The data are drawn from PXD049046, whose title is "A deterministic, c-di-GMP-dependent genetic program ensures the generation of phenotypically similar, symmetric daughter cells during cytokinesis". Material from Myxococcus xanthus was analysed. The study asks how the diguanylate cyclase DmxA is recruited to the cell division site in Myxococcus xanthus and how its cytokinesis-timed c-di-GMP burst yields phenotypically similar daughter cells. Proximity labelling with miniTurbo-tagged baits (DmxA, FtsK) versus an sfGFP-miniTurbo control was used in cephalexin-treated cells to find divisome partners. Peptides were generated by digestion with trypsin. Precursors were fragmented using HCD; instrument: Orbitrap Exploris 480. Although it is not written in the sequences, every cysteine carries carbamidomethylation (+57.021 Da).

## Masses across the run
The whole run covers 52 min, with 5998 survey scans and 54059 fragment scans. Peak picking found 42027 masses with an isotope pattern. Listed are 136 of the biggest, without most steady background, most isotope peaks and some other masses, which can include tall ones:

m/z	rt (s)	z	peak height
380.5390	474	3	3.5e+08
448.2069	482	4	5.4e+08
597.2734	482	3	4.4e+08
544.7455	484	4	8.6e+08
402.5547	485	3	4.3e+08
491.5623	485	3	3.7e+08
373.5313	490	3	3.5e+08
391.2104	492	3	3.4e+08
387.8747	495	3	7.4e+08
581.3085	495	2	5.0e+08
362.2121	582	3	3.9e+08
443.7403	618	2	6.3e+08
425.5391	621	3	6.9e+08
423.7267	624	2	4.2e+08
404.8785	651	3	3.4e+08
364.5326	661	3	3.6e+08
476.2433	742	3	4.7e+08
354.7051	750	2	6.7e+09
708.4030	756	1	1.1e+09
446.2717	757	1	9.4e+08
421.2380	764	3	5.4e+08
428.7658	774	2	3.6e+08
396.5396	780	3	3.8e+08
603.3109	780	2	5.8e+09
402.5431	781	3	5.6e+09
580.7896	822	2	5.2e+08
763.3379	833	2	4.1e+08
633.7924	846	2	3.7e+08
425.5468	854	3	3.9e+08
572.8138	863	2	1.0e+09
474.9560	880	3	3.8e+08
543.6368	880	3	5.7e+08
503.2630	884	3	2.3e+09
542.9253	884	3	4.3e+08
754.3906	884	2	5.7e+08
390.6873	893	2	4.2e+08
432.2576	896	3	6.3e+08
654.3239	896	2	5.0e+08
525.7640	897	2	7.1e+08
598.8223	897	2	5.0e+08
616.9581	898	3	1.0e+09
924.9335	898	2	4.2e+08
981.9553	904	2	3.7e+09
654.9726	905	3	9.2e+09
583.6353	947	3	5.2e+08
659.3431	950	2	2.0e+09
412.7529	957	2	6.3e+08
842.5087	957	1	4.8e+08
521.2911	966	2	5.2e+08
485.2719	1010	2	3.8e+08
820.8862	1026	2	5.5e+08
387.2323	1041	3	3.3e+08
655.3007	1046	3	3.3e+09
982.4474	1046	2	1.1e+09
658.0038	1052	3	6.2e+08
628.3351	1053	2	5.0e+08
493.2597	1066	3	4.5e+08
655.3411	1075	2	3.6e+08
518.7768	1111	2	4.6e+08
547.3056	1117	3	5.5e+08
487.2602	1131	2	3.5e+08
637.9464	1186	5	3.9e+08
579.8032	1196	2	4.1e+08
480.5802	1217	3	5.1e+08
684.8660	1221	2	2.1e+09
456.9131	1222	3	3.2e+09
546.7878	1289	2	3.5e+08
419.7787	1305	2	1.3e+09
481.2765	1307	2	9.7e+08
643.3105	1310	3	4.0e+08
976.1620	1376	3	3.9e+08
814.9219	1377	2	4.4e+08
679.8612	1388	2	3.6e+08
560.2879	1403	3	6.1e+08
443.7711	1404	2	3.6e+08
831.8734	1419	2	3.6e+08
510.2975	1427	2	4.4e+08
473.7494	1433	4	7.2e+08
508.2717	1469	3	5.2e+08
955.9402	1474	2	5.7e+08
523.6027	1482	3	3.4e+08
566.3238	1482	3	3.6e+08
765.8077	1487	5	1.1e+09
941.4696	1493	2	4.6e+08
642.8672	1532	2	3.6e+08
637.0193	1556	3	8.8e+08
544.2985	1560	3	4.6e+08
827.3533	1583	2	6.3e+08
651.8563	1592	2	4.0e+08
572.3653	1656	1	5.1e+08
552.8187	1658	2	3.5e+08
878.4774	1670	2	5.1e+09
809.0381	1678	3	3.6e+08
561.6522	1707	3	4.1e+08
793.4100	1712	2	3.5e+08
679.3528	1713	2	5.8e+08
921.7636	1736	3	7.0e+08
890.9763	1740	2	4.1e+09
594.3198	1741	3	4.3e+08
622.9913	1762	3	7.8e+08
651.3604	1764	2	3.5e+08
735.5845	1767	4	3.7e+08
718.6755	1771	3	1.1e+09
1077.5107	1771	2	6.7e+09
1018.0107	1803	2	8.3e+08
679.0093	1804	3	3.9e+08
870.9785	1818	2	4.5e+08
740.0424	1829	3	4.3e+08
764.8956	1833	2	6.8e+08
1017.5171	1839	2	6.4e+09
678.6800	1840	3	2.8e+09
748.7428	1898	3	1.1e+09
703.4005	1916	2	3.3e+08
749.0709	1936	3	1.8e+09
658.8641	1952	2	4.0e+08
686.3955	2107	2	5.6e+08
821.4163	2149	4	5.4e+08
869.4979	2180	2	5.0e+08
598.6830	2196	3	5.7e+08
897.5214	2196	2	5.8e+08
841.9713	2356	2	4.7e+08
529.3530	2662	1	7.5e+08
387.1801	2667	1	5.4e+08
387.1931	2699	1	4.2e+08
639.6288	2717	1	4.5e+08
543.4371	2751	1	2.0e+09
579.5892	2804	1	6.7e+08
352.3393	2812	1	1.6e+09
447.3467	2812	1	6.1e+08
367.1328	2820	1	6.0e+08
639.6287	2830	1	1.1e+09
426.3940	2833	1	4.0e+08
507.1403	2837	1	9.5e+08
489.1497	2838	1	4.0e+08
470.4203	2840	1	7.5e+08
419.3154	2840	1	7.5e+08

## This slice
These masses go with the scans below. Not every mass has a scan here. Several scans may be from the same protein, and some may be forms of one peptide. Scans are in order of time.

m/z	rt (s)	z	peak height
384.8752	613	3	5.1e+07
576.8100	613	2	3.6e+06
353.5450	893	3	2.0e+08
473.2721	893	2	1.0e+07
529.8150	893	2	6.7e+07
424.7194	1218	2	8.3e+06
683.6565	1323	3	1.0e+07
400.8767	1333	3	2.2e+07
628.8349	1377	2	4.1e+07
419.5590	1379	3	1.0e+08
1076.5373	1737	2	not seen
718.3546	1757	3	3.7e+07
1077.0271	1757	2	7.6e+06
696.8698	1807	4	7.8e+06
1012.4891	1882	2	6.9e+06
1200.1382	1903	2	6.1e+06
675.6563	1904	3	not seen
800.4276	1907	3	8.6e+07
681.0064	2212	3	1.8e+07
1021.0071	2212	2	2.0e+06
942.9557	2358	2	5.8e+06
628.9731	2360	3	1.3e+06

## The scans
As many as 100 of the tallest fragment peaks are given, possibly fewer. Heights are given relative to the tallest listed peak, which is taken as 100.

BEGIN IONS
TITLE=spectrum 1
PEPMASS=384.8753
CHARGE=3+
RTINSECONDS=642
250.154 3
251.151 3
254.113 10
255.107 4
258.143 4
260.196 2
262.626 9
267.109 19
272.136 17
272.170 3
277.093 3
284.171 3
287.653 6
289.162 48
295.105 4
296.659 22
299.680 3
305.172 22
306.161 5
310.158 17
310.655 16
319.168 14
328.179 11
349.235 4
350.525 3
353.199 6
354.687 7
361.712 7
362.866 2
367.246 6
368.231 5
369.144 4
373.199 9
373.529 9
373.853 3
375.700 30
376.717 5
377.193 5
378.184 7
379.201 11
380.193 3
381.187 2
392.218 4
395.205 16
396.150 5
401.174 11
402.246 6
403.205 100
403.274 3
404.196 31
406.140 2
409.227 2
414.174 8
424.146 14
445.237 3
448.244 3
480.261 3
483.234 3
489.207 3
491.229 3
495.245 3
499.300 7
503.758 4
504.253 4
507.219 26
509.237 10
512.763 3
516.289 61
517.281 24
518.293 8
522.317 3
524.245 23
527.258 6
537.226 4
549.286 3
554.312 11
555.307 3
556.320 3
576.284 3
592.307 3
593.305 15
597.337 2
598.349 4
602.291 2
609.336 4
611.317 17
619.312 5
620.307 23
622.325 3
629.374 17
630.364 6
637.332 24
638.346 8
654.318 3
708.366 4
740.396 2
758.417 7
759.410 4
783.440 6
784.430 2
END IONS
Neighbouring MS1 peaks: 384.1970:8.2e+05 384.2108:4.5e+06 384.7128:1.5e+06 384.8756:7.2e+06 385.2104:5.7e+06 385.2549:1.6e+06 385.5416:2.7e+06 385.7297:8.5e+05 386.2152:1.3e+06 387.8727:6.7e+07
Leading candidate: KEHELINNR (near certain, 99%)
Source protein: Cyclic nucleotide-binding domain protein (MXAN_6248, Q1CYZ6)
Marked peaks: 254.113 [b4-NH3++], 258.143 [b2], 262.626 [b4++], 267.109 [int EH], 272.136 [y2-NH3], 289.162 [y2], 310.158 [b5-H2O++], 310.655 [b5-NH3++], 319.168 [b5++], 377.193 [b3-H2O], 379.201 [precursor-NH3+++], 380.193 [int HEL], 395.205 [b3], 396.150 [int EHE], 403.205 [y3], 448.244 [y7++], 503.758 [y8-H2O++], 504.253 [y8-NH3++], 507.219 [b4-NH3], 509.237 [int EHEL], 512.763 [y8++], 516.289 [y4], 524.245 [b4], 609.336 [a5], 619.312 [b5-H2O], 620.307 [b5-NH3], 629.374 [y5], 637.332 [b5], 740.396 [y6-H2O], 758.417 [y6]

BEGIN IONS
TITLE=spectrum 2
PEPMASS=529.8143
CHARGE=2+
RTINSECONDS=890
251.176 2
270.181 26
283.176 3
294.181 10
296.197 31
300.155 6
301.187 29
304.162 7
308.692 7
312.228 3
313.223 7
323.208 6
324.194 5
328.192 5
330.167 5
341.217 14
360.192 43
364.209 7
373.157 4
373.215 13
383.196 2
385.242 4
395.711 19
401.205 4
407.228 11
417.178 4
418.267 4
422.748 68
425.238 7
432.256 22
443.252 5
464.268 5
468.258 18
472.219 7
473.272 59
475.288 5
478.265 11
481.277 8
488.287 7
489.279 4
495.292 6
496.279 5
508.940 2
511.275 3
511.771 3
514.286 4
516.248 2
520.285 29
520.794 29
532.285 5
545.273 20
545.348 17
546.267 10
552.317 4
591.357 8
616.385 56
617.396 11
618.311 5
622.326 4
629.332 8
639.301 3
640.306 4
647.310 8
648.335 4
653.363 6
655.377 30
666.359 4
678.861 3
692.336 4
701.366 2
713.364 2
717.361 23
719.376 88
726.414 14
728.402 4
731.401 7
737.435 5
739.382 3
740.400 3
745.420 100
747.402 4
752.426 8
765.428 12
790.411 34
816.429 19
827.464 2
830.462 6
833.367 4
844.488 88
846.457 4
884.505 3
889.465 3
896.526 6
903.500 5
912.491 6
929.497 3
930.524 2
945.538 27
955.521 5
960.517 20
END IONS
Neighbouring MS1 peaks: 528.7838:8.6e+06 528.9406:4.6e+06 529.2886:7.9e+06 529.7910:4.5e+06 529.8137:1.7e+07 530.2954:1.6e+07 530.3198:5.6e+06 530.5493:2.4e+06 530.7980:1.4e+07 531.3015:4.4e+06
Leading candidate: LTVEALKER (near certain, 99%)
Source protein: Cyclic nucleotide-binding domain protein (MXAN_6248, Q1CYZ6)
Marked peaks: 296.197 [b3-H2O], 300.155 [int VEA], 304.162 [y2], 308.692 [y5++], 313.223 [int ALK], 330.167 [int TVE], 364.209 [y6-H2O++], 373.215 [y6++], 401.205 [int TVEA], 422.748 [y7++], 425.238 [b4-H2O], 432.256 [y3], 443.252 [b4], 464.268 [y8-H2O++], 473.272 [y8++], 496.279 [b5-H2O], 514.286 [b5], 545.348 [y4], 616.385 [y5], 728.402 [y6-NH3], 745.420 [y6], 827.464 [y7-NH3], 844.488 [y7], 884.505 [b8], 945.538 [y8]
Looks chimeric with: VGIAPM(+15.99)GAVTK [z=2] - 270.181 [b3], 341.217 [b4], 418.267 [y4], 475.288 [y5], 622.326 [y6], 713.364 [b8], 719.376 [y7], 790.411 [y8], 903.500 [y9], 960.517 [y10]

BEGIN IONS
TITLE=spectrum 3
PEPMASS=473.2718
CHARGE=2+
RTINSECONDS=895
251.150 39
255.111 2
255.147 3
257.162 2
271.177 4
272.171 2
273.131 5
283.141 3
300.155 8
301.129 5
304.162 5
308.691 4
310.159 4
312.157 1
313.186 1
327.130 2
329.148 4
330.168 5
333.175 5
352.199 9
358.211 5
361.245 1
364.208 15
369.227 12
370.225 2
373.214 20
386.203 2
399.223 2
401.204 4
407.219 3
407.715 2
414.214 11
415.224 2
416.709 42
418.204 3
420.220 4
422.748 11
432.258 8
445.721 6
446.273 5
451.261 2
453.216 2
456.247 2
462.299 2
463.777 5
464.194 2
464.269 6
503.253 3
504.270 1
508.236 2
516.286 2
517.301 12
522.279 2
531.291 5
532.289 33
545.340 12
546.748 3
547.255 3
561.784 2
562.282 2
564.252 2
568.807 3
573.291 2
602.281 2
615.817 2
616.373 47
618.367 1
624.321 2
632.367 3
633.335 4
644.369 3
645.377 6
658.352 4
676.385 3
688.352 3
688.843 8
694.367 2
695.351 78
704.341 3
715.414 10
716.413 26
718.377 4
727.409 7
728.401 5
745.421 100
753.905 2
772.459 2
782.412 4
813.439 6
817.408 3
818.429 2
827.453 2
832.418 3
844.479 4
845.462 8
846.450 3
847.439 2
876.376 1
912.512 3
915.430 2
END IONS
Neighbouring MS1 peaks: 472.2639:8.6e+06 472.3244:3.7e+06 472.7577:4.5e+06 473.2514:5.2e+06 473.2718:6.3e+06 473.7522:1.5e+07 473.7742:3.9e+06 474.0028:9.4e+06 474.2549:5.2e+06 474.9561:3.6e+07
Relative to scan 2, this peptide measures about 113.09 Da lighter. The two peak together, so the shorter may have broken off the longer in the ion source. Recurring here: that scan's y3, y4, y5, y5++, y6, y6++, y7 and y7++. Moved by the same mass: scan 2's b4 to 330.168 (b3 here), b5 to 401.204 (b4 here).
Leading candidate: TVEALKER (near certain, 99%)
Source protein: Cyclic nucleotide-binding domain protein (MXAN_6248, Q1CYZ6)
Marked peaks: 300.155 [int VEA], 304.162 [y2], 308.691 [y5++], 312.157 [b3-H2O], 313.186 [b6-NH3++], 330.168 [b3], 364.208 [y6-H2O++], 373.214 [y6++], 401.204 [b4], 415.224 [y3-NH3], 422.748 [y7++], 432.258 [y3], 464.269 [precursor-H2O++], 545.340 [y4], 616.373 [y5], 727.409 [y6-H2O], 728.401 [y6-NH3], 745.421 [y6], 827.453 [y7-NH3], 844.479 [y7]

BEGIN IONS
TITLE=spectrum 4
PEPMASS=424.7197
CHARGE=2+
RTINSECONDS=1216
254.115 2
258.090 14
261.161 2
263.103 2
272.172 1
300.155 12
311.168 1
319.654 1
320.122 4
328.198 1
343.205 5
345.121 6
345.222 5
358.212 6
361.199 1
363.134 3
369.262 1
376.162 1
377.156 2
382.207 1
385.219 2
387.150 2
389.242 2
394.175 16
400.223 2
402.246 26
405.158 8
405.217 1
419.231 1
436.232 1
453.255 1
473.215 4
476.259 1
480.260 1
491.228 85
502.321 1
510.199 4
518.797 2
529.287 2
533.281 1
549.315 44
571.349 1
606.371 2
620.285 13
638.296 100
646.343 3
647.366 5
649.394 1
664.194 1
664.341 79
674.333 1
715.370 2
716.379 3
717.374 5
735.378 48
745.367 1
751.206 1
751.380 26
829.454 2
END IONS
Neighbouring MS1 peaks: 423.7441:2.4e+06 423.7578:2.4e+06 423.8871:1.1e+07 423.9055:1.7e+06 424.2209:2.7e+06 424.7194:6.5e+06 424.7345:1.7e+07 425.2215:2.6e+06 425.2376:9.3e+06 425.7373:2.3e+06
Leading candidate: PIFPCSK (very likely, 95%)
Source protein: Cyclic nucleotide-binding domain protein (MXAN_6248, Q1CYZ6)
Marked peaks: 258.090 [int PC], 261.161 [int IF], 319.654 [y5++], 345.121 [int PCS], 358.212 [b3], 376.162 [y3-H2O], 394.175 [y3], 405.158 [int FPC], 473.215 [y4-H2O], 491.228 [y4], 620.285 [y5-H2O], 638.296 [y5], 751.380 [y6]

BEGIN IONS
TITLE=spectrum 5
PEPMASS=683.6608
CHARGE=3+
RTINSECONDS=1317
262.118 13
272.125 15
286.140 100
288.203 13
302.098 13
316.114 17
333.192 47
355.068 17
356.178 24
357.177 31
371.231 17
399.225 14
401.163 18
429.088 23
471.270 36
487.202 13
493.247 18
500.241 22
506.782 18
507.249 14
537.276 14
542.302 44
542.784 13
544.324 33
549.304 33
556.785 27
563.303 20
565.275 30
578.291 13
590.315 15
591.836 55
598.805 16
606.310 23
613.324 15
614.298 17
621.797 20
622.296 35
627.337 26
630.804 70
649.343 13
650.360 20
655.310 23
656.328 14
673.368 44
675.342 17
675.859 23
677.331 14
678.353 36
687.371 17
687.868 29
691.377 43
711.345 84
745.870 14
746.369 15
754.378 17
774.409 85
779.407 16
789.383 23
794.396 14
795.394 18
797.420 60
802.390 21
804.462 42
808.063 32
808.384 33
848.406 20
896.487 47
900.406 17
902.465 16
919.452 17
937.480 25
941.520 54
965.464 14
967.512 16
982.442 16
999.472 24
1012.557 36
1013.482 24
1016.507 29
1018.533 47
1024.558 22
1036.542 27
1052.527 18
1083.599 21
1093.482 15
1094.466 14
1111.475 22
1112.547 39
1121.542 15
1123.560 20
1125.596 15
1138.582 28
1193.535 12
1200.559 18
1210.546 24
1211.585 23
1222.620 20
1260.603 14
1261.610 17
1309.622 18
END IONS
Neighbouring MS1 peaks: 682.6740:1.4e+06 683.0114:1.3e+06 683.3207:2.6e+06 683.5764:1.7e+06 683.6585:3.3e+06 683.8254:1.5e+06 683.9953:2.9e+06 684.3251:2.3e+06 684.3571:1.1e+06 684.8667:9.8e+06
Leading candidate: VADLFNEPM(+15.99)NQTEQQLR (near certain, 99%)
Source protein: Cyclic nucleotide-binding domain protein (MXAN_6248, Q1CYZ6)
Marked peaks: 286.140 [b3], 288.203 [y2], 371.231 [a4], 399.225 [b4], 500.241 [y8-NH3++], 544.324 [y4], 598.805 [y10-CH4SO++], 621.797 [y10-H2O++], 622.296 [y10-NH3++], 630.804 [y10++], 656.328 [y5-NH3], 673.368 [y5], 774.409 [y6], 789.383 [b7], 902.465 [y7], 999.472 [y8-NH3], 1016.507 [y8], 1260.603 [y10], 1261.610 [y10 M+1]
Looks chimeric with: GEELEHLTYQHPFYER [z=3] - 316.114 [b3], 614.298 [y4], 711.345 [y5], 808.384 [b7], 848.406 [y6], 1200.559 [b10]

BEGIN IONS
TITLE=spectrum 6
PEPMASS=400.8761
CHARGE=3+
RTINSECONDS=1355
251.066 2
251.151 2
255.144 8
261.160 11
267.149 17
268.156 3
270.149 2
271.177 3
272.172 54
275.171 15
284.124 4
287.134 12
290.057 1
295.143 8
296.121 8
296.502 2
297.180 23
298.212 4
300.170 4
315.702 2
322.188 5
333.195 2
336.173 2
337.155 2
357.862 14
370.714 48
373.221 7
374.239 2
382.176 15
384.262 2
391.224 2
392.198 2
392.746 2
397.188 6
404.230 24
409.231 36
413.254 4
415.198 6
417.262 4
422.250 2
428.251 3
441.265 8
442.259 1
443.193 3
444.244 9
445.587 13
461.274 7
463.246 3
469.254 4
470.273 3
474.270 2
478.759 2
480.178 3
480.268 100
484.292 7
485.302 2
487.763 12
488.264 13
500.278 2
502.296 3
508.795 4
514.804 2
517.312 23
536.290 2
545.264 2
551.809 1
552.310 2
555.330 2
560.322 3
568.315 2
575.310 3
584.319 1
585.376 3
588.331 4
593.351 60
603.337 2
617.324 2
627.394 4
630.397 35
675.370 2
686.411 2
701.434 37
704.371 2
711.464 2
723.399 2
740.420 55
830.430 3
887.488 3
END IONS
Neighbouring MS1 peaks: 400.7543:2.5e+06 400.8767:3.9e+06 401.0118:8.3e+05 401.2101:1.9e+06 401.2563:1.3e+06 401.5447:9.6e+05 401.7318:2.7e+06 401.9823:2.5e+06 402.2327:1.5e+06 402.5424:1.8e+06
Leading candidate: EPSFFLAHPR (near certain, 99%)
Source protein: Cyclic nucleotide-binding domain protein (MXAN_6248, Q1CYZ6)
Marked peaks: 255.144 [y2-NH3], 261.160 [int FL], 267.149 [int FF-CO], 272.172 [y2], 295.143 [int FF], 296.121 [b3-H2O], 296.502 [y7+++], 297.180 [y5++], 322.188 [int LAH], 357.862 [y9+++], 370.714 [y6++], 382.176 [int SFF], 409.231 [y3], 443.193 [b4-H2O], 444.244 [y7++], 463.246 [y4-NH3], 469.254 [int FLAH], 478.759 [y8-H2O++], 480.268 [y4], 487.763 [y8++], 488.264 [y8++ M+1], 536.290 [y9++], 593.351 [y5], 723.399 [y6-NH3], 740.420 [y6], 887.488 [y7]

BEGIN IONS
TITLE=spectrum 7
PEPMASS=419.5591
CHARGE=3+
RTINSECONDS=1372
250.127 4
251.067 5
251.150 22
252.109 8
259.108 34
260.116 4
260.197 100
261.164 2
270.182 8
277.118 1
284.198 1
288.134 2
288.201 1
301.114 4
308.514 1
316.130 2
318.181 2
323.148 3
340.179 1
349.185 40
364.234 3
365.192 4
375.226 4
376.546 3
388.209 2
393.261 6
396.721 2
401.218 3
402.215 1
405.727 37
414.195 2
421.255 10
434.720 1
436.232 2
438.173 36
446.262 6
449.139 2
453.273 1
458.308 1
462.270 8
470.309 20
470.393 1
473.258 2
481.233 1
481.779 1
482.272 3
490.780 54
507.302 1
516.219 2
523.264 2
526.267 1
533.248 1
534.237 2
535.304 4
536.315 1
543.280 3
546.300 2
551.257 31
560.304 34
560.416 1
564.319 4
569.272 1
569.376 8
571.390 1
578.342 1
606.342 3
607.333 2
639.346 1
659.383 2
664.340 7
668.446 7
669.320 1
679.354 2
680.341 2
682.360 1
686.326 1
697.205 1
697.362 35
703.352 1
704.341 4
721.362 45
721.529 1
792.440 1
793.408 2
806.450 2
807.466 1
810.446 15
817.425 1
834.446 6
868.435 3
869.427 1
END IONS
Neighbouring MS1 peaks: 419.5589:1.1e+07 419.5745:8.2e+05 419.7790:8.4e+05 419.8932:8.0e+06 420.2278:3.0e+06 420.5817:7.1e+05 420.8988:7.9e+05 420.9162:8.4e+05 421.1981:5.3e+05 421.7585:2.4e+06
Leading candidate: EFGLLHNADLK (near certain, 99%)
Source protein: Cyclic nucleotide-binding domain protein (MXAN_6248, Q1CYZ6)
Marked peaks: 251.150 [int LH], 252.109 [int HN], 259.108 [b2-H2O], 260.197 [y2], 277.118 [b2], 284.198 [int GLL], 301.114 [int NAD], 308.514 [y8+++], 316.130 [b3-H2O], 318.181 [int FGL], 323.148 [int HNA], 340.179 [b6-H2O++], 349.185 [b6++], 364.234 [int LLH], 365.192 [int LHN], 375.226 [y3], 376.546 [y10+++], 396.721 [y7-H2O++], 405.727 [y7++], 421.255 [int GLLH], 436.232 [int LHNA], 438.173 [int HNAD], 446.262 [y4], 462.270 [y8++], 481.779 [y9-H2O++], 482.272 [y9-NH3++], 490.780 [y9++], 543.280 [y5-NH3], 560.304 [b5], 564.319 [y10++], 679.354 [b6-H2O], 680.341 [y6-NH3], 697.362 [b6], 792.440 [y7-H2O], 793.408 [b7-H2O], 810.446 [y7]
Looks chimeric with: GLVVPVVR [z=2] - 270.182 [b3], 470.309 [y4], 569.376 [y5], 668.446 [y6]

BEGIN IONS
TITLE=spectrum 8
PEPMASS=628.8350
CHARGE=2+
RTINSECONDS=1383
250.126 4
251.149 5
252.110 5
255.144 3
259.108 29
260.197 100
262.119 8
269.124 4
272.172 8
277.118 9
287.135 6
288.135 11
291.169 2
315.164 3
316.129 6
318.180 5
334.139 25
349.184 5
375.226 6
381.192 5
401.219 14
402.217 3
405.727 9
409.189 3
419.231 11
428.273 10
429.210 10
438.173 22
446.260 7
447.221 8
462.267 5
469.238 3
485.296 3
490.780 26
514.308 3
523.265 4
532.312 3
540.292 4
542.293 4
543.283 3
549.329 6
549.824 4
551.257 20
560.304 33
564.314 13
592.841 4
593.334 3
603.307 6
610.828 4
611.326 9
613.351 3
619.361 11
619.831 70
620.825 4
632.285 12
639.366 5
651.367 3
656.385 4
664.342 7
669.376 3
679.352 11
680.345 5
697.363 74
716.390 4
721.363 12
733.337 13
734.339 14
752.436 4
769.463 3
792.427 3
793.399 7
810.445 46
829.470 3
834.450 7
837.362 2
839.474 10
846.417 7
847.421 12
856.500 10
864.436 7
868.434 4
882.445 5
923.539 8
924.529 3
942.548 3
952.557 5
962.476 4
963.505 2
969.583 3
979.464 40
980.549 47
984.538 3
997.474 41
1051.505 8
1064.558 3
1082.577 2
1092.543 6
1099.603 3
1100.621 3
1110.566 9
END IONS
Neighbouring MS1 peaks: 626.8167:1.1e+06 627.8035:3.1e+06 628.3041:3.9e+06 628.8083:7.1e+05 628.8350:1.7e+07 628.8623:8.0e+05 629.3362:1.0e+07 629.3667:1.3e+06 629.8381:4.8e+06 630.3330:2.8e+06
Same neutral mass as scan 7, at another charge and at about the same time. Shared peaks include scan 7's y2, y3, y4, y7, y7++, y8++, y9++ and y10++.
Leading candidate: EFGLLHNADLK (near certain, 99%)
Source protein: Cyclic nucleotide-binding domain protein (MXAN_6248, Q1CYZ6)
Marked peaks: 251.149 [int LH], 252.110 [int HN], 259.108 [b2-H2O], 260.197 [y2], 277.118 [b2], 316.129 [b3-H2O], 318.180 [int FGL], 334.139 [b3], 349.184 [b6++], 375.226 [y3], 405.727 [y7++], 419.231 [a4], 429.210 [b4-H2O], 438.173 [int HNAD], 446.260 [y4], 447.221 [b4], 462.267 [y8++], 490.780 [y9++], 532.312 [a5], 542.293 [b5-H2O], 560.304 [b5], 564.314 [y10++], 619.831 [precursor-H2O++], 669.376 [a6], 679.352 [b6-H2O], 697.363 [b6], 793.399 [b7-H2O], 810.445 [y7], 864.436 [b8-H2O], 882.445 [b8], 979.464 [b9-H2O], 980.549 [y9], 997.474 [b9], 1092.543 [b10-H2O], 1110.566 [b10]
Looks chimeric with: GFGFITPEDGSK [z=2] - 262.119 [b3], 409.189 [b4], 632.285 [y6], 733.337 [y7], 846.417 [y8]

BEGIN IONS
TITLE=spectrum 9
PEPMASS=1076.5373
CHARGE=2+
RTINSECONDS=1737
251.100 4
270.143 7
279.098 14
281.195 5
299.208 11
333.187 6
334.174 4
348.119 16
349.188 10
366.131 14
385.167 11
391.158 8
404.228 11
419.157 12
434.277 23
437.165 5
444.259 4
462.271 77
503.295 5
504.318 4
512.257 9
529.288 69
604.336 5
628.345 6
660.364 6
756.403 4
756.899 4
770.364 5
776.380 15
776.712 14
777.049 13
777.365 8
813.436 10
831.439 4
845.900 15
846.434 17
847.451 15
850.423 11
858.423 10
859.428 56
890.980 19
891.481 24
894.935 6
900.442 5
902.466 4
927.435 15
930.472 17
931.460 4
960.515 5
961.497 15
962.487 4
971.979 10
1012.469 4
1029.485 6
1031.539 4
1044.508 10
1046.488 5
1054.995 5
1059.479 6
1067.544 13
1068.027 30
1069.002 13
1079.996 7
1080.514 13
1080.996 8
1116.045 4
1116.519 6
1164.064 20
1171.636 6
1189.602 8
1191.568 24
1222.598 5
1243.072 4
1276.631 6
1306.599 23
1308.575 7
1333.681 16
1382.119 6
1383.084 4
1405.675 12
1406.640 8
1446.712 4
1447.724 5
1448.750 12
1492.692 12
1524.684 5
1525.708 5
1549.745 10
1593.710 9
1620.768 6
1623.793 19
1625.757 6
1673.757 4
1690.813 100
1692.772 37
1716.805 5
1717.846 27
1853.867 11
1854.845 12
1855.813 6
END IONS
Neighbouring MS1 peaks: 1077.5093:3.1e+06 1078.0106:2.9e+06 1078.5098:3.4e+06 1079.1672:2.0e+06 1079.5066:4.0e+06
Leading candidate: KGIYPTSVDFNGNMVPAWR (near certain, 99%)
Source protein: Cyclic nucleotide-binding domain protein (MXAN_6248, Q1CYZ6)
Marked peaks: 281.195 [b3-H2O], 299.208 [b3], 334.174 [int GIY], 434.277 [a4], 444.259 [b4-H2O], 462.271 [b4], 512.257 [y4-NH3], 529.288 [y4], 628.345 [y5], 660.364 [b6], 845.900 [y15++], 927.435 [y16++], 930.472 [y8], 961.497 [b9], 1012.469 [y18++], 1044.508 [y9], 1067.544 [precursor-H2O++], 1068.027 [precursor-NH3++], 1191.568 [y10], 1222.598 [b11], 1306.599 [y11], 1405.675 [y12], 1492.692 [y13], 1623.793 [b15], 1673.757 [y15-NH3], 1690.813 [y15], 1853.867 [y16]
Looks chimeric with: YDSAPATDGSGTALGWTVAWK [z=2] - 279.098 [b2], 366.131 [b3], 404.228 [y3], 437.165 [b4], 503.295 [y4], 847.451 [y7], 1333.681 [y13], 1717.846 [y17]

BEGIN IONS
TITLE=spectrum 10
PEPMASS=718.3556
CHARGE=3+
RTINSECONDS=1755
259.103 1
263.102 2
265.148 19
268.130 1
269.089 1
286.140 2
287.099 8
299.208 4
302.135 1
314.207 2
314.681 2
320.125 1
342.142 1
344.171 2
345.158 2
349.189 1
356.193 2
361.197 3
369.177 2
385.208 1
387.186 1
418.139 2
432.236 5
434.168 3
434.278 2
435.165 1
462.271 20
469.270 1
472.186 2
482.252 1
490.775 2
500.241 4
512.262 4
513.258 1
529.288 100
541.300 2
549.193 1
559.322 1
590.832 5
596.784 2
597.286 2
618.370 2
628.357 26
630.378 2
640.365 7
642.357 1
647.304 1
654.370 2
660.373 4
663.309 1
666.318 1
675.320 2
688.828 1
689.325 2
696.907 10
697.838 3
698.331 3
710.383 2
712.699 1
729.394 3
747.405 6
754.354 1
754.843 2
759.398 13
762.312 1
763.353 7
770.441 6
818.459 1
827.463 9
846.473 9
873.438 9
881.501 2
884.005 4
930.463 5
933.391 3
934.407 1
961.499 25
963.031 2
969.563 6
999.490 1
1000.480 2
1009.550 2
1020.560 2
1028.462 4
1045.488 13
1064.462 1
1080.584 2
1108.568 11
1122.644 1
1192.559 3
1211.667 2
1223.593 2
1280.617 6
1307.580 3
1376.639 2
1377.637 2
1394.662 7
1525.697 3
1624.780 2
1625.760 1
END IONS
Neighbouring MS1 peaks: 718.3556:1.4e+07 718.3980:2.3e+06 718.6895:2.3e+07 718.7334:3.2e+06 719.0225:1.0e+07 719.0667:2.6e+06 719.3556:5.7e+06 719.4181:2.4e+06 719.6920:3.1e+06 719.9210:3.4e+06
Relative to scan 9, the neutral mass is about 0.98 Da heavier. Shared peaks include that scan's b3, b4, b6, b9, y4, y5 and y8. Moved by the same mass: that scan's b11 to 1223.593, b15 to 1624.780, y9 to 1045.488, y10 to 1192.559, y11 to 1307.580.
Leading candidate: KGIYPTSVDFN(+0.98)GNMVPAWR (near certain, 99%)
Source protein: Cyclic nucleotide-binding domain protein (MXAN_6248, Q1CYZ6)
Marked peaks: 263.102 [int DF], 265.148 [y4++], 268.130 [int PTS-H2O], 286.140 [int PTS], 287.099 [int N(+0.98)GN], 299.208 [b3], 302.135 [int SVD], 314.681 [y5++], 320.125 [int FN(+0.98)G], 344.171 [y2-NH3], 345.158 [int NMV], 361.197 [y2], 385.208 [int PTSV], 418.139 [int N(+0.98)GNM], 432.236 [y3], 434.168 [int FN(+0.98)GN], 434.278 [a4], 462.271 [b4], 512.262 [y4-NH3], 529.288 [y4], 559.322 [b5], 596.784 [y10++], 597.286 [y10++ M+1], 628.357 [y5], 642.357 [b6-H2O], 647.304 [int PTSVDF], 660.373 [b6], 688.828 [b13-H2O++], 689.325 [b13-NH3++], 697.838 [b13++], 729.394 [b7-H2O], 747.405 [b7], 754.354 [b14-H2O++], 754.843 [b14-NH3++], 759.398 [y6], 763.353 [b14++], 846.473 [b8], 873.438 [y7], 930.463 [y8], 961.499 [b9], 1028.462 [y9-NH3], 1045.488 [y9], 1108.568 [b10], 1192.559 [y10], 1223.593 [b11], 1280.617 [b12], 1307.580 [y11], 1376.639 [b13-H2O], 1377.637 [b13-NH3], 1394.662 [b13], 1525.697 [b14], 1624.780 [b15]

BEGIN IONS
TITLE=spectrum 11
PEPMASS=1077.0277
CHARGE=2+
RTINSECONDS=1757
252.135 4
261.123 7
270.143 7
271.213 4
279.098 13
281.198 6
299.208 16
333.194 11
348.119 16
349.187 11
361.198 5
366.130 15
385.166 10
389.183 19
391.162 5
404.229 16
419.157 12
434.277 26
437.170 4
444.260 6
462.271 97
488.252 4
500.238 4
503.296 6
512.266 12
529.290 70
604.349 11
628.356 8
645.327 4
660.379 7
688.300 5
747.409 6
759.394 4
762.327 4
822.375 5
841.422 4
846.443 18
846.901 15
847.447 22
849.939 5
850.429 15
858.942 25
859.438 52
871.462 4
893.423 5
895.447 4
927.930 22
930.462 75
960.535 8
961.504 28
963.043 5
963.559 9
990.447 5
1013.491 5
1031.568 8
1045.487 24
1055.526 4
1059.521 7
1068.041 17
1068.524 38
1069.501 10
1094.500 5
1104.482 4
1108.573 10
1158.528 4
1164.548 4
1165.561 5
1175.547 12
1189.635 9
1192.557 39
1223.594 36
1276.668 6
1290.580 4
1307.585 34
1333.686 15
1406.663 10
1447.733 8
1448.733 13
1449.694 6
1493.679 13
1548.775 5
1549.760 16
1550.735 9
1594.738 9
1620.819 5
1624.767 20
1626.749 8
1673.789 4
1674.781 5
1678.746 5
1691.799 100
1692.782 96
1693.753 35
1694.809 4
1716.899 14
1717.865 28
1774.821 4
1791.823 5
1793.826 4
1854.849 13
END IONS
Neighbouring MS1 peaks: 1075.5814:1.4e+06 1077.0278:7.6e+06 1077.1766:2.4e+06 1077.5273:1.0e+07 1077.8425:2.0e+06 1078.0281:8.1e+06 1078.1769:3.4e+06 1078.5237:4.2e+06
The same neutral mass as scan 10, in a different charge state and at about the same time. Shared peaks include that scan's y2, y4, y5, y6, y8, y9, y10 and y11.
Leading candidate: KGIYPTSVDFN(+0.98)GNMVPAWR (near certain, 99%)
Source protein: Cyclic nucleotide-binding domain protein (MXAN_6248, Q1CYZ6)
Marked peaks: 261.123 [int YP], 271.213 [a3], 281.198 [b3-H2O], 299.208 [b3], 361.198 [y2], 434.277 [a4], 444.260 [b4-H2O], 462.271 [b4], 500.238 [int PTSVD], 512.266 [y4-NH3], 529.290 [y4], 628.356 [y5], 660.379 [b6], 747.409 [b7], 759.394 [y6], 927.930 [y16++], 930.462 [y8], 961.504 [b9], 1045.487 [y9], 1068.524 [precursor-NH3++], 1108.573 [b10], 1192.557 [y10], 1223.594 [b11], 1307.585 [y11], 1406.663 [y12], 1493.679 [y13], 1594.738 [y14], 1624.767 [b15], 1673.789 [y15-H2O], 1674.781 [y15-H2O M+1], 1691.799 [y15], 1854.849 [y16]

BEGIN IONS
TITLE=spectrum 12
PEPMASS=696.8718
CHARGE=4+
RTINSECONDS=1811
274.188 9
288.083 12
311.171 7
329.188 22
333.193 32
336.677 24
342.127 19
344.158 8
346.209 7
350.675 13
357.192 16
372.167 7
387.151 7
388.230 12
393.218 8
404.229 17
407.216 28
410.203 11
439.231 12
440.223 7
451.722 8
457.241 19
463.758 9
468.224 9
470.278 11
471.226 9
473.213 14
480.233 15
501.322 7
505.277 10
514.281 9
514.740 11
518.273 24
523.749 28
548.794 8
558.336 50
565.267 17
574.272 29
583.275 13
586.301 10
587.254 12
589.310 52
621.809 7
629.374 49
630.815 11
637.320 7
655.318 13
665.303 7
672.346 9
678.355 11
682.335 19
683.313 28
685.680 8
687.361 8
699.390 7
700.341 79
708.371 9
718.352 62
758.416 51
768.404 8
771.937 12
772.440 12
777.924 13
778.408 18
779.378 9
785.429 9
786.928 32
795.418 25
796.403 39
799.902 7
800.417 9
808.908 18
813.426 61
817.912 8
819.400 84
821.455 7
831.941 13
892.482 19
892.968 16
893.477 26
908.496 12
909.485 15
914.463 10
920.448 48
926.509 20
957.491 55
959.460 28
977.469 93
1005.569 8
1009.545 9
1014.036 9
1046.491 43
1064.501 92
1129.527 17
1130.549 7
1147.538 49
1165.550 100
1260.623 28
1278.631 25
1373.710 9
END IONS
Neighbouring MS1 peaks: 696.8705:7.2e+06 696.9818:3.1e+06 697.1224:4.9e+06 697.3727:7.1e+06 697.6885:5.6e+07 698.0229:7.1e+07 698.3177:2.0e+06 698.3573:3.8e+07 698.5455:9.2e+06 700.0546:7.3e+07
Leading candidate: AGEKNQGVIGLHPGTIPDEIEAGLNVR (very likely, 90%)
Source protein: Cyclic nucleotide-binding domain protein (MXAN_6248, Q1CYZ6)
Marked peaks: 274.188 [y2], 388.230 [y3], 558.336 [y5], 629.374 [y6], 758.416 [y7], 777.924 [b16-H2O++], 786.928 [b16++], 892.968 [b18++], 893.477 [b18++ M+1], 957.491 [b19++], 1014.036 [b20++]

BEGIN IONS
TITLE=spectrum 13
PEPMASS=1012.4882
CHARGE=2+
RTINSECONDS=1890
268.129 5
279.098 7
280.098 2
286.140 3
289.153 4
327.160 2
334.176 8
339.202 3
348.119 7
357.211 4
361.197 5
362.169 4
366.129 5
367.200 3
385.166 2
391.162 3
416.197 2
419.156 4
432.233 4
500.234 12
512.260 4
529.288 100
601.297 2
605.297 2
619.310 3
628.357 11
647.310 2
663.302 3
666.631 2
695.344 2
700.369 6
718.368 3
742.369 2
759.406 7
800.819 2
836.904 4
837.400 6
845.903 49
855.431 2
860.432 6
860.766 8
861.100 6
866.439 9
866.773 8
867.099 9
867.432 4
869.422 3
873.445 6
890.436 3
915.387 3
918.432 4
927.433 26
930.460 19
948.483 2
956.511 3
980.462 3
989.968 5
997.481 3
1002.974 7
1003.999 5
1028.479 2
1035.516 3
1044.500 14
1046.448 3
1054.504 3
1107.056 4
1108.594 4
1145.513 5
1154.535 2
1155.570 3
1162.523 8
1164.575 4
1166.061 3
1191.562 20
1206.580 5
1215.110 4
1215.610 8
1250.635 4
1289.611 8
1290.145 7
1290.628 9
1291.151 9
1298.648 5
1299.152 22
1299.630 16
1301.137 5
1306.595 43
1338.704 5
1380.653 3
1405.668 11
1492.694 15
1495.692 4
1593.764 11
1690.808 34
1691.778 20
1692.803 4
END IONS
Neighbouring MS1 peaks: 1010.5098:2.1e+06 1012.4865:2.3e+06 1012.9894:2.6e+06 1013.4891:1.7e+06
Compared with scan 9, the neutral mass is about 128.10 Da lighter. The peaks in common include that scan's y9, y10, y11, y12, y13, y15, y15++ and y16++. Shifted by that mass: that scan's b4 to 334.176 (b3 here), b15 to 1495.692 (b14 here).
Leading candidate: GIYPTSVDFNGNMVPAWR (near certain, 99%)
Source protein: Cyclic nucleotide-binding domain protein (MXAN_6248, Q1CYZ6)
Marked peaks: 268.129 [int PTS-H2O], 286.140 [int PTS], 334.176 [b3], 361.197 [y2], 362.169 [int YPT], 432.233 [y3], 500.234 [int PTSVD], 512.260 [y4-NH3], 529.288 [y4], 601.297 [b6-H2O], 619.310 [b6], 628.357 [y5], 700.369 [b7-H2O], 718.368 [b7], 742.369 [y6-NH3], 759.406 [y6], 836.904 [y15-H2O++], 837.400 [y15-NH3++], 845.903 [y15++], 873.445 [y7], 918.432 [y16-H2O++], 927.433 [y16++], 930.460 [y8], 980.462 [b9], 1044.500 [y9], 1191.562 [y10], 1306.595 [y11], 1405.668 [y12], 1492.694 [y13], 1495.692 [b14], 1593.764 [y14], 1690.808 [y15]

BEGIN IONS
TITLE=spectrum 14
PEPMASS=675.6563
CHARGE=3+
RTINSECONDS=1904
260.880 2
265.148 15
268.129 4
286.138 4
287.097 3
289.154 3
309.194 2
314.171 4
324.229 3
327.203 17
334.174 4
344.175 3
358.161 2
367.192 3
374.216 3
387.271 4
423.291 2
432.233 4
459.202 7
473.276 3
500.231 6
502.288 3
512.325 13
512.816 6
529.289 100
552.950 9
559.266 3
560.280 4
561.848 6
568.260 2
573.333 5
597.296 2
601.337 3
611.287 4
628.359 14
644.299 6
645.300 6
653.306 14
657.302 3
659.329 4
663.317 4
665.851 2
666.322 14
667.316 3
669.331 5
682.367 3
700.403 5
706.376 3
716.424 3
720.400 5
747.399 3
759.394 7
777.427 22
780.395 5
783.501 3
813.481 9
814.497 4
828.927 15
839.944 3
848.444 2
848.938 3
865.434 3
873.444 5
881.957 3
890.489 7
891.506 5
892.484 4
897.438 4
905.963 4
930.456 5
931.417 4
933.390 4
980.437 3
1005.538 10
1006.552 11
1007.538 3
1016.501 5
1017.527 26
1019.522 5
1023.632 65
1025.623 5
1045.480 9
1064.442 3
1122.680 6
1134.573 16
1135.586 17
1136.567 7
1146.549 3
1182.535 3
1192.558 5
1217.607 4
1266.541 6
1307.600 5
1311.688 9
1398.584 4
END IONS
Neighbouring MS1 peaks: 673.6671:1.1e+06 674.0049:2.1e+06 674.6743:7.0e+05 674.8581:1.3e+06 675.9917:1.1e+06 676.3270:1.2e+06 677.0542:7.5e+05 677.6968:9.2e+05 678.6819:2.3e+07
Relative to scan 13, the neutral mass is about 0.99 Da heavier. Recurring here: that scan's b3, y3, y4, y5, y6, y7 and y8. Shifted by that mass: that scan's y9 to 1045.480, y10 to 1192.558, y11 to 1307.600.
Leading candidate: GIYPTSVDFN(+0.98)GNMVPAWR (near certain, 99%)
Source protein: Cyclic nucleotide-binding domain protein (MXAN_6248, Q1CYZ6)
Marked peaks: 265.148 [y4++], 268.129 [int PTS-H2O], 286.138 [int PTS], 287.097 [int N(+0.98)GN], 334.174 [b3], 344.175 [y2-NH3], 432.233 [y3], 500.231 [int PTSVD], 529.289 [y4], 628.359 [y5], 645.300 [y11-H2O++], 759.394 [y6], 873.444 [y7], 930.456 [y8], 1045.480 [y9], 1192.558 [y10], 1266.541 [b12], 1307.600 [y11]

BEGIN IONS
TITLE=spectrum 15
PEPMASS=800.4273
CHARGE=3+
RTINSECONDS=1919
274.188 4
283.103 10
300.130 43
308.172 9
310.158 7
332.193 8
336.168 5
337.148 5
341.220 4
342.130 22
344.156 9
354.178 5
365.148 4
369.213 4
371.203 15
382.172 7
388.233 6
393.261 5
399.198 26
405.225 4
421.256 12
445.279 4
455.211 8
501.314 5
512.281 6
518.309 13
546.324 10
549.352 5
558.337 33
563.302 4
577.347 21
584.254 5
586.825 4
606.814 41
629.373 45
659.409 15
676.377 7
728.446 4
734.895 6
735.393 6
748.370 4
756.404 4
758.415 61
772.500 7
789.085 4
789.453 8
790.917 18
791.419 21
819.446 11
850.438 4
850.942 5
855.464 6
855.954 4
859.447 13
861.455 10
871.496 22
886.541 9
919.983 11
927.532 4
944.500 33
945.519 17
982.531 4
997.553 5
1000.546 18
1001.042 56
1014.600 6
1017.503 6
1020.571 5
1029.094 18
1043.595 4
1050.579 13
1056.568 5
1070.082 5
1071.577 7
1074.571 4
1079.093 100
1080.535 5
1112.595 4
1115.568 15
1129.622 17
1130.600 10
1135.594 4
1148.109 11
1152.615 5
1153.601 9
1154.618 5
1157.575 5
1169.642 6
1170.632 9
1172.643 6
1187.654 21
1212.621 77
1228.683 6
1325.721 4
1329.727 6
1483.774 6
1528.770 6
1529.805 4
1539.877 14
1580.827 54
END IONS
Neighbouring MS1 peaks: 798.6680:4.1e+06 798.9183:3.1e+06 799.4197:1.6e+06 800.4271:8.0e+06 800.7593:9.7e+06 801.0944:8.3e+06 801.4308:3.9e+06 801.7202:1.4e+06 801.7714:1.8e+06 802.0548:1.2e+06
Against scan 12, this peptide measures about 385.20 Da lighter. Shared peaks include that scan's y2, y3, y5, y6 and y7.
Leading candidate: NQGVIGLHPGTIPDEIEAGLNVR (near certain, 99%)
Source protein: Cyclic nucleotide-binding domain protein (MXAN_6248, Q1CYZ6)
Marked peaks: 274.188 [y2], 283.103 [b3-NH3], 300.130 [b3], 308.172 [int GLH], 342.130 [int PDE], 369.213 [int PGTI], 371.203 [y3-NH3], 382.172 [b4-NH3], 388.233 [y3], 399.198 [b4], 405.225 [int GLHP], 421.256 [int IGLH], 455.211 [int IPDE], 501.314 [y4], 512.281 [b5], 558.337 [y5], 584.254 [int PDEIE], 606.814 [y11++], 629.373 [y6], 758.415 [y7], 790.917 [y15++], 791.419 [y15++ M+1], 819.446 [b8], 850.438 [y16-H2O++], 850.942 [y16-H2O++ M+1], 859.447 [y16++], 871.496 [y8], 944.500 [y18++], 982.531 [y9-H2O], 1000.546 [y9], 1001.042 [y19++], 1050.579 [y20++], 1056.568 [b11-H2O], 1070.082 [y21-H2O++], 1074.571 [b11], 1079.093 [y21++], 1115.568 [y10], 1169.642 [b12-H2O], 1170.632 [b12-NH3], 1187.654 [b12], 1212.621 [y11], 1483.774 [y14], 1528.770 [b15], 1580.827 [y15]

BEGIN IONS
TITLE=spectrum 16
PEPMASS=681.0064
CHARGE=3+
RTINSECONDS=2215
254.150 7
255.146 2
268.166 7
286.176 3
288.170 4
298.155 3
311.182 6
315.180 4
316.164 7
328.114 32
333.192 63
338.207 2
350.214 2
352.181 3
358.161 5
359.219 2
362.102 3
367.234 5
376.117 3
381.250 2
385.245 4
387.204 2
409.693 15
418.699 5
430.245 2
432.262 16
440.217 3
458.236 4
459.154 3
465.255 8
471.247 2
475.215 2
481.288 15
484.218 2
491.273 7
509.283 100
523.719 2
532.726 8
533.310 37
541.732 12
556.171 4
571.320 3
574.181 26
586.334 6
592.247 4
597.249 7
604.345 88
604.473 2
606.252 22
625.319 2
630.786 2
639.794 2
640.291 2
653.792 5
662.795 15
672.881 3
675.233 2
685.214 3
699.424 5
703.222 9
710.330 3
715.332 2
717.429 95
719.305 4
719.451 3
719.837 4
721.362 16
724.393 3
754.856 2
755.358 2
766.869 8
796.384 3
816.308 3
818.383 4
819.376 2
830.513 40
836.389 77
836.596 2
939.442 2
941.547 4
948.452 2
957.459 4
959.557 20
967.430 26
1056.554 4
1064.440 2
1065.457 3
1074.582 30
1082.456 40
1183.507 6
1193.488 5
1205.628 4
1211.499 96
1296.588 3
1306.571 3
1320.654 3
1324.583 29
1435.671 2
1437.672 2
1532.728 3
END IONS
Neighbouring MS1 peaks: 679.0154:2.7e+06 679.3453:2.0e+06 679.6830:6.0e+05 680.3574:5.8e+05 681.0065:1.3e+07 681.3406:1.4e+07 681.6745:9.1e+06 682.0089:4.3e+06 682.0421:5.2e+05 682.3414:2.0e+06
Leading candidate: RGPPTPDDMDELLATVWK (near certain, 99%)
Source protein: Cyclic nucleotide-binding domain protein (MXAN_6248, Q1CYZ6)
Marked peaks: 255.146 [b5++], 268.166 [int LAT-H2O], 286.176 [int LAT], 311.182 [b3], 315.180 [y2-H2O], 316.164 [y2-NH3], 328.114 [int PDD], 333.192 [y2], 350.214 [y6-H2O++], 352.181 [b7-H2O++], 358.161 [int DEL], 359.219 [y6++], 362.102 [int DDM], 376.117 [int MDE], 385.245 [int LATV], 387.204 [int TVW], 409.693 [b8-H2O++], 418.699 [b8++], 432.262 [y3], 459.154 [int PDDM], 471.247 [int DELL], 475.215 [b9-H2O++], 481.288 [a5], 484.218 [b9++], 491.273 [b5-H2O], 509.283 [b5], 532.726 [b10-H2O++], 533.310 [y4], 541.732 [b10++], 574.181 [int PDDMD], 586.334 [y5-H2O], 597.249 [b11-H2O++], 604.345 [y5], 606.252 [b11++], 653.792 [b12-H2O++], 662.795 [b12++], 699.424 [y6-H2O], 703.222 [int PDDMDE], 710.330 [b13-H2O++], 717.429 [y6], 721.362 [b7], 754.856 [b14++], 755.358 [b14++ M+1], 766.869 [y13++], 818.383 [b8-H2O], 830.513 [y7], 836.389 [b8], 939.442 [b17-NH3++], 941.547 [y8-H2O], 959.557 [y8], 967.430 [b9], 1064.440 [b10-H2O], 1074.582 [y9], 1082.456 [b10], 1183.507 [a11], 1193.488 [b11-H2O], 1205.628 [y10], 1211.499 [b11], 1296.588 [a12], 1306.571 [b12-H2O], 1320.654 [y11], 1324.583 [b12], 1435.671 [y12], 1437.672 [b13], 1532.728 [y13]

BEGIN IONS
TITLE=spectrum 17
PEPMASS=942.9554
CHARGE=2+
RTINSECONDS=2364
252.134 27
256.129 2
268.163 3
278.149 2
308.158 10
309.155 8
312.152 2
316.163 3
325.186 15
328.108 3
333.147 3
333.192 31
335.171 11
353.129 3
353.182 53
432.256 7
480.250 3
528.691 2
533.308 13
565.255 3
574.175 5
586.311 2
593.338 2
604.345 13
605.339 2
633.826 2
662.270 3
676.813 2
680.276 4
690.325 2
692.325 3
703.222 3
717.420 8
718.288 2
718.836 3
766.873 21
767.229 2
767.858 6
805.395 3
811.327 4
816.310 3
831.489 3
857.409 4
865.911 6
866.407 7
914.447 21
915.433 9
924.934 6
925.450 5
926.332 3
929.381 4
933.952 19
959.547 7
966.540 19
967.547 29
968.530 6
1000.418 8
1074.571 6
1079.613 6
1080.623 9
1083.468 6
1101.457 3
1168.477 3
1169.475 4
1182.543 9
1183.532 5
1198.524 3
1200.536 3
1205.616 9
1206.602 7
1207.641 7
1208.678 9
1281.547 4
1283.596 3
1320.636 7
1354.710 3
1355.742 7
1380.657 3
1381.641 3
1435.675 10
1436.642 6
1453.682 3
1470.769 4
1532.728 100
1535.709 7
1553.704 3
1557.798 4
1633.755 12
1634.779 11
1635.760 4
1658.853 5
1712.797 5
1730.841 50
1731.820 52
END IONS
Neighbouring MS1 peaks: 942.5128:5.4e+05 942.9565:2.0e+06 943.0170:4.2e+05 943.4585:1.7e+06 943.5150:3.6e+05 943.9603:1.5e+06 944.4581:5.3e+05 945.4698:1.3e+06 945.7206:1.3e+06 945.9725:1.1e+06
Compared with scan 16, this peptide measures about 156.10 Da lighter. Shared peaks include that scan's y6, y8, y9, y10, y11, y12, y13 and y13++. Moved by the same mass: scan 16's b5 to 353.182 (b4 here), b7 to 565.255 (b6 here), b8 to 680.276 (b7 here), b9 to 811.327 (b8 here), b12 to 1168.477 (b11 here).
Leading candidate: GPPTPDDMDELLATVWK (near certain, 99%)
Source protein: Cyclic nucleotide-binding domain protein (MXAN_6248, Q1CYZ6)
Marked peaks: 252.134 [b3], 316.163 [y2-NH3], 325.186 [a4], 333.192 [y2], 335.171 [b4-H2O], 353.182 [b4], 432.256 [y3], 533.308 [y4], 565.255 [b6], 574.175 [int PDDMD], 604.345 [y5], 662.270 [b7-H2O], 680.276 [b7], 703.222 [int PDDMDE], 717.420 [y6], 766.873 [y13++], 811.327 [b8], 857.409 [y15-NH3++], 865.911 [y15++], 866.407 [y15++ M+1], 914.447 [y16++], 933.952 [precursor-H2O++], 959.547 [y8], 1074.571 [y9], 1168.477 [b11], 1169.475 [b11 M+1], 1205.616 [y10], 1281.547 [b12], 1320.636 [y11], 1435.675 [y12], 1532.728 [y13], 1633.755 [y14], 1712.797 [y15-H2O], 1730.841 [y15]

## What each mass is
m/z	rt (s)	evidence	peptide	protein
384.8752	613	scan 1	KEHELINNR	Cyclic nucleotide-binding domain protein (Q1CYZ6)
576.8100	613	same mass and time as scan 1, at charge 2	KEHELINNR	Cyclic nucleotide-binding domain protein (Q1CYZ6)
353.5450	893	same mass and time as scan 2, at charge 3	LTVEALKER	Cyclic nucleotide-binding domain protein (Q1CYZ6)
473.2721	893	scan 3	TVEALKER	Cyclic nucleotide-binding domain protein (Q1CYZ6)
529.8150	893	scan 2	LTVEALKER	Cyclic nucleotide-binding domain protein (Q1CYZ6)
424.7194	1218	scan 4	PIFPCSK	Cyclic nucleotide-binding domain protein (Q1CYZ6)
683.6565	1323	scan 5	VADLFNEPM(+15.99)NQTEQQLR	Cyclic nucleotide-binding domain protein (Q1CYZ6)
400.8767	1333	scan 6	EPSFFLAHPR	Cyclic nucleotide-binding domain protein (Q1CYZ6)
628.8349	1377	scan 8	EFGLLHNADLK	Cyclic nucleotide-binding domain protein (Q1CYZ6)
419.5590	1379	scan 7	EFGLLHNADLK	Cyclic nucleotide-binding domain protein (Q1CYZ6)
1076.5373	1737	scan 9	KGIYPTSVDFNGNMVPAWR	Cyclic nucleotide-binding domain protein (Q1CYZ6)
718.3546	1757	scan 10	KGIYPTSVDFN(+0.98)GNMVPAWR	Cyclic nucleotide-binding domain protein (Q1CYZ6)
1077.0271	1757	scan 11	KGIYPTSVDFN(+0.98)GNMVPAWR	Cyclic nucleotide-binding domain protein (Q1CYZ6)
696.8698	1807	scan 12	AGEKNQGVIGLHPGTIPDEIEAGLNVR	Cyclic nucleotide-binding domain protein (Q1CYZ6)
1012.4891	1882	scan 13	GIYPTSVDFNGNMVPAWR	Cyclic nucleotide-binding domain protein (Q1CYZ6)
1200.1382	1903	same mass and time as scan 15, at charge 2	NQGVIGLHPGTIPDEIEAGLNVR	Cyclic nucleotide-binding domain protein (Q1CYZ6)
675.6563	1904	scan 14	GIYPTSVDFN(+0.98)GNMVPAWR	Cyclic nucleotide-binding domain protein (Q1CYZ6)
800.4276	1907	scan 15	NQGVIGLHPGTIPDEIEAGLNVR	Cyclic nucleotide-binding domain protein (Q1CYZ6)
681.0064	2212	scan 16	RGPPTPDDMDELLATVWK	Cyclic nucleotide-binding domain protein (Q1CYZ6)
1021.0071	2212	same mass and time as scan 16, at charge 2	RGPPTPDDMDELLATVWK	Cyclic nucleotide-binding domain protein (Q1CYZ6)
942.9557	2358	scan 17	GPPTPDDMDELLATVWK	Cyclic nucleotide-binding domain protein (Q1CYZ6)
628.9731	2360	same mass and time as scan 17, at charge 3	GPPTPDDMDELLATVWK	Cyclic nucleotide-binding domain protein (Q1CYZ6)

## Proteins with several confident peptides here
- Scans 1, 2, 3, 4, 5, 6, 7, 8, 9, 10, 11, 12, 13, 14, 15, 16 and 17: 13 peptides of Cyclic nucleotide-binding domain protein (MXAN_6248, Q1CYZ6). These scans cover residues 269-314, 321-348, 360-378, 381-387 and 403-429 of its 469 residues.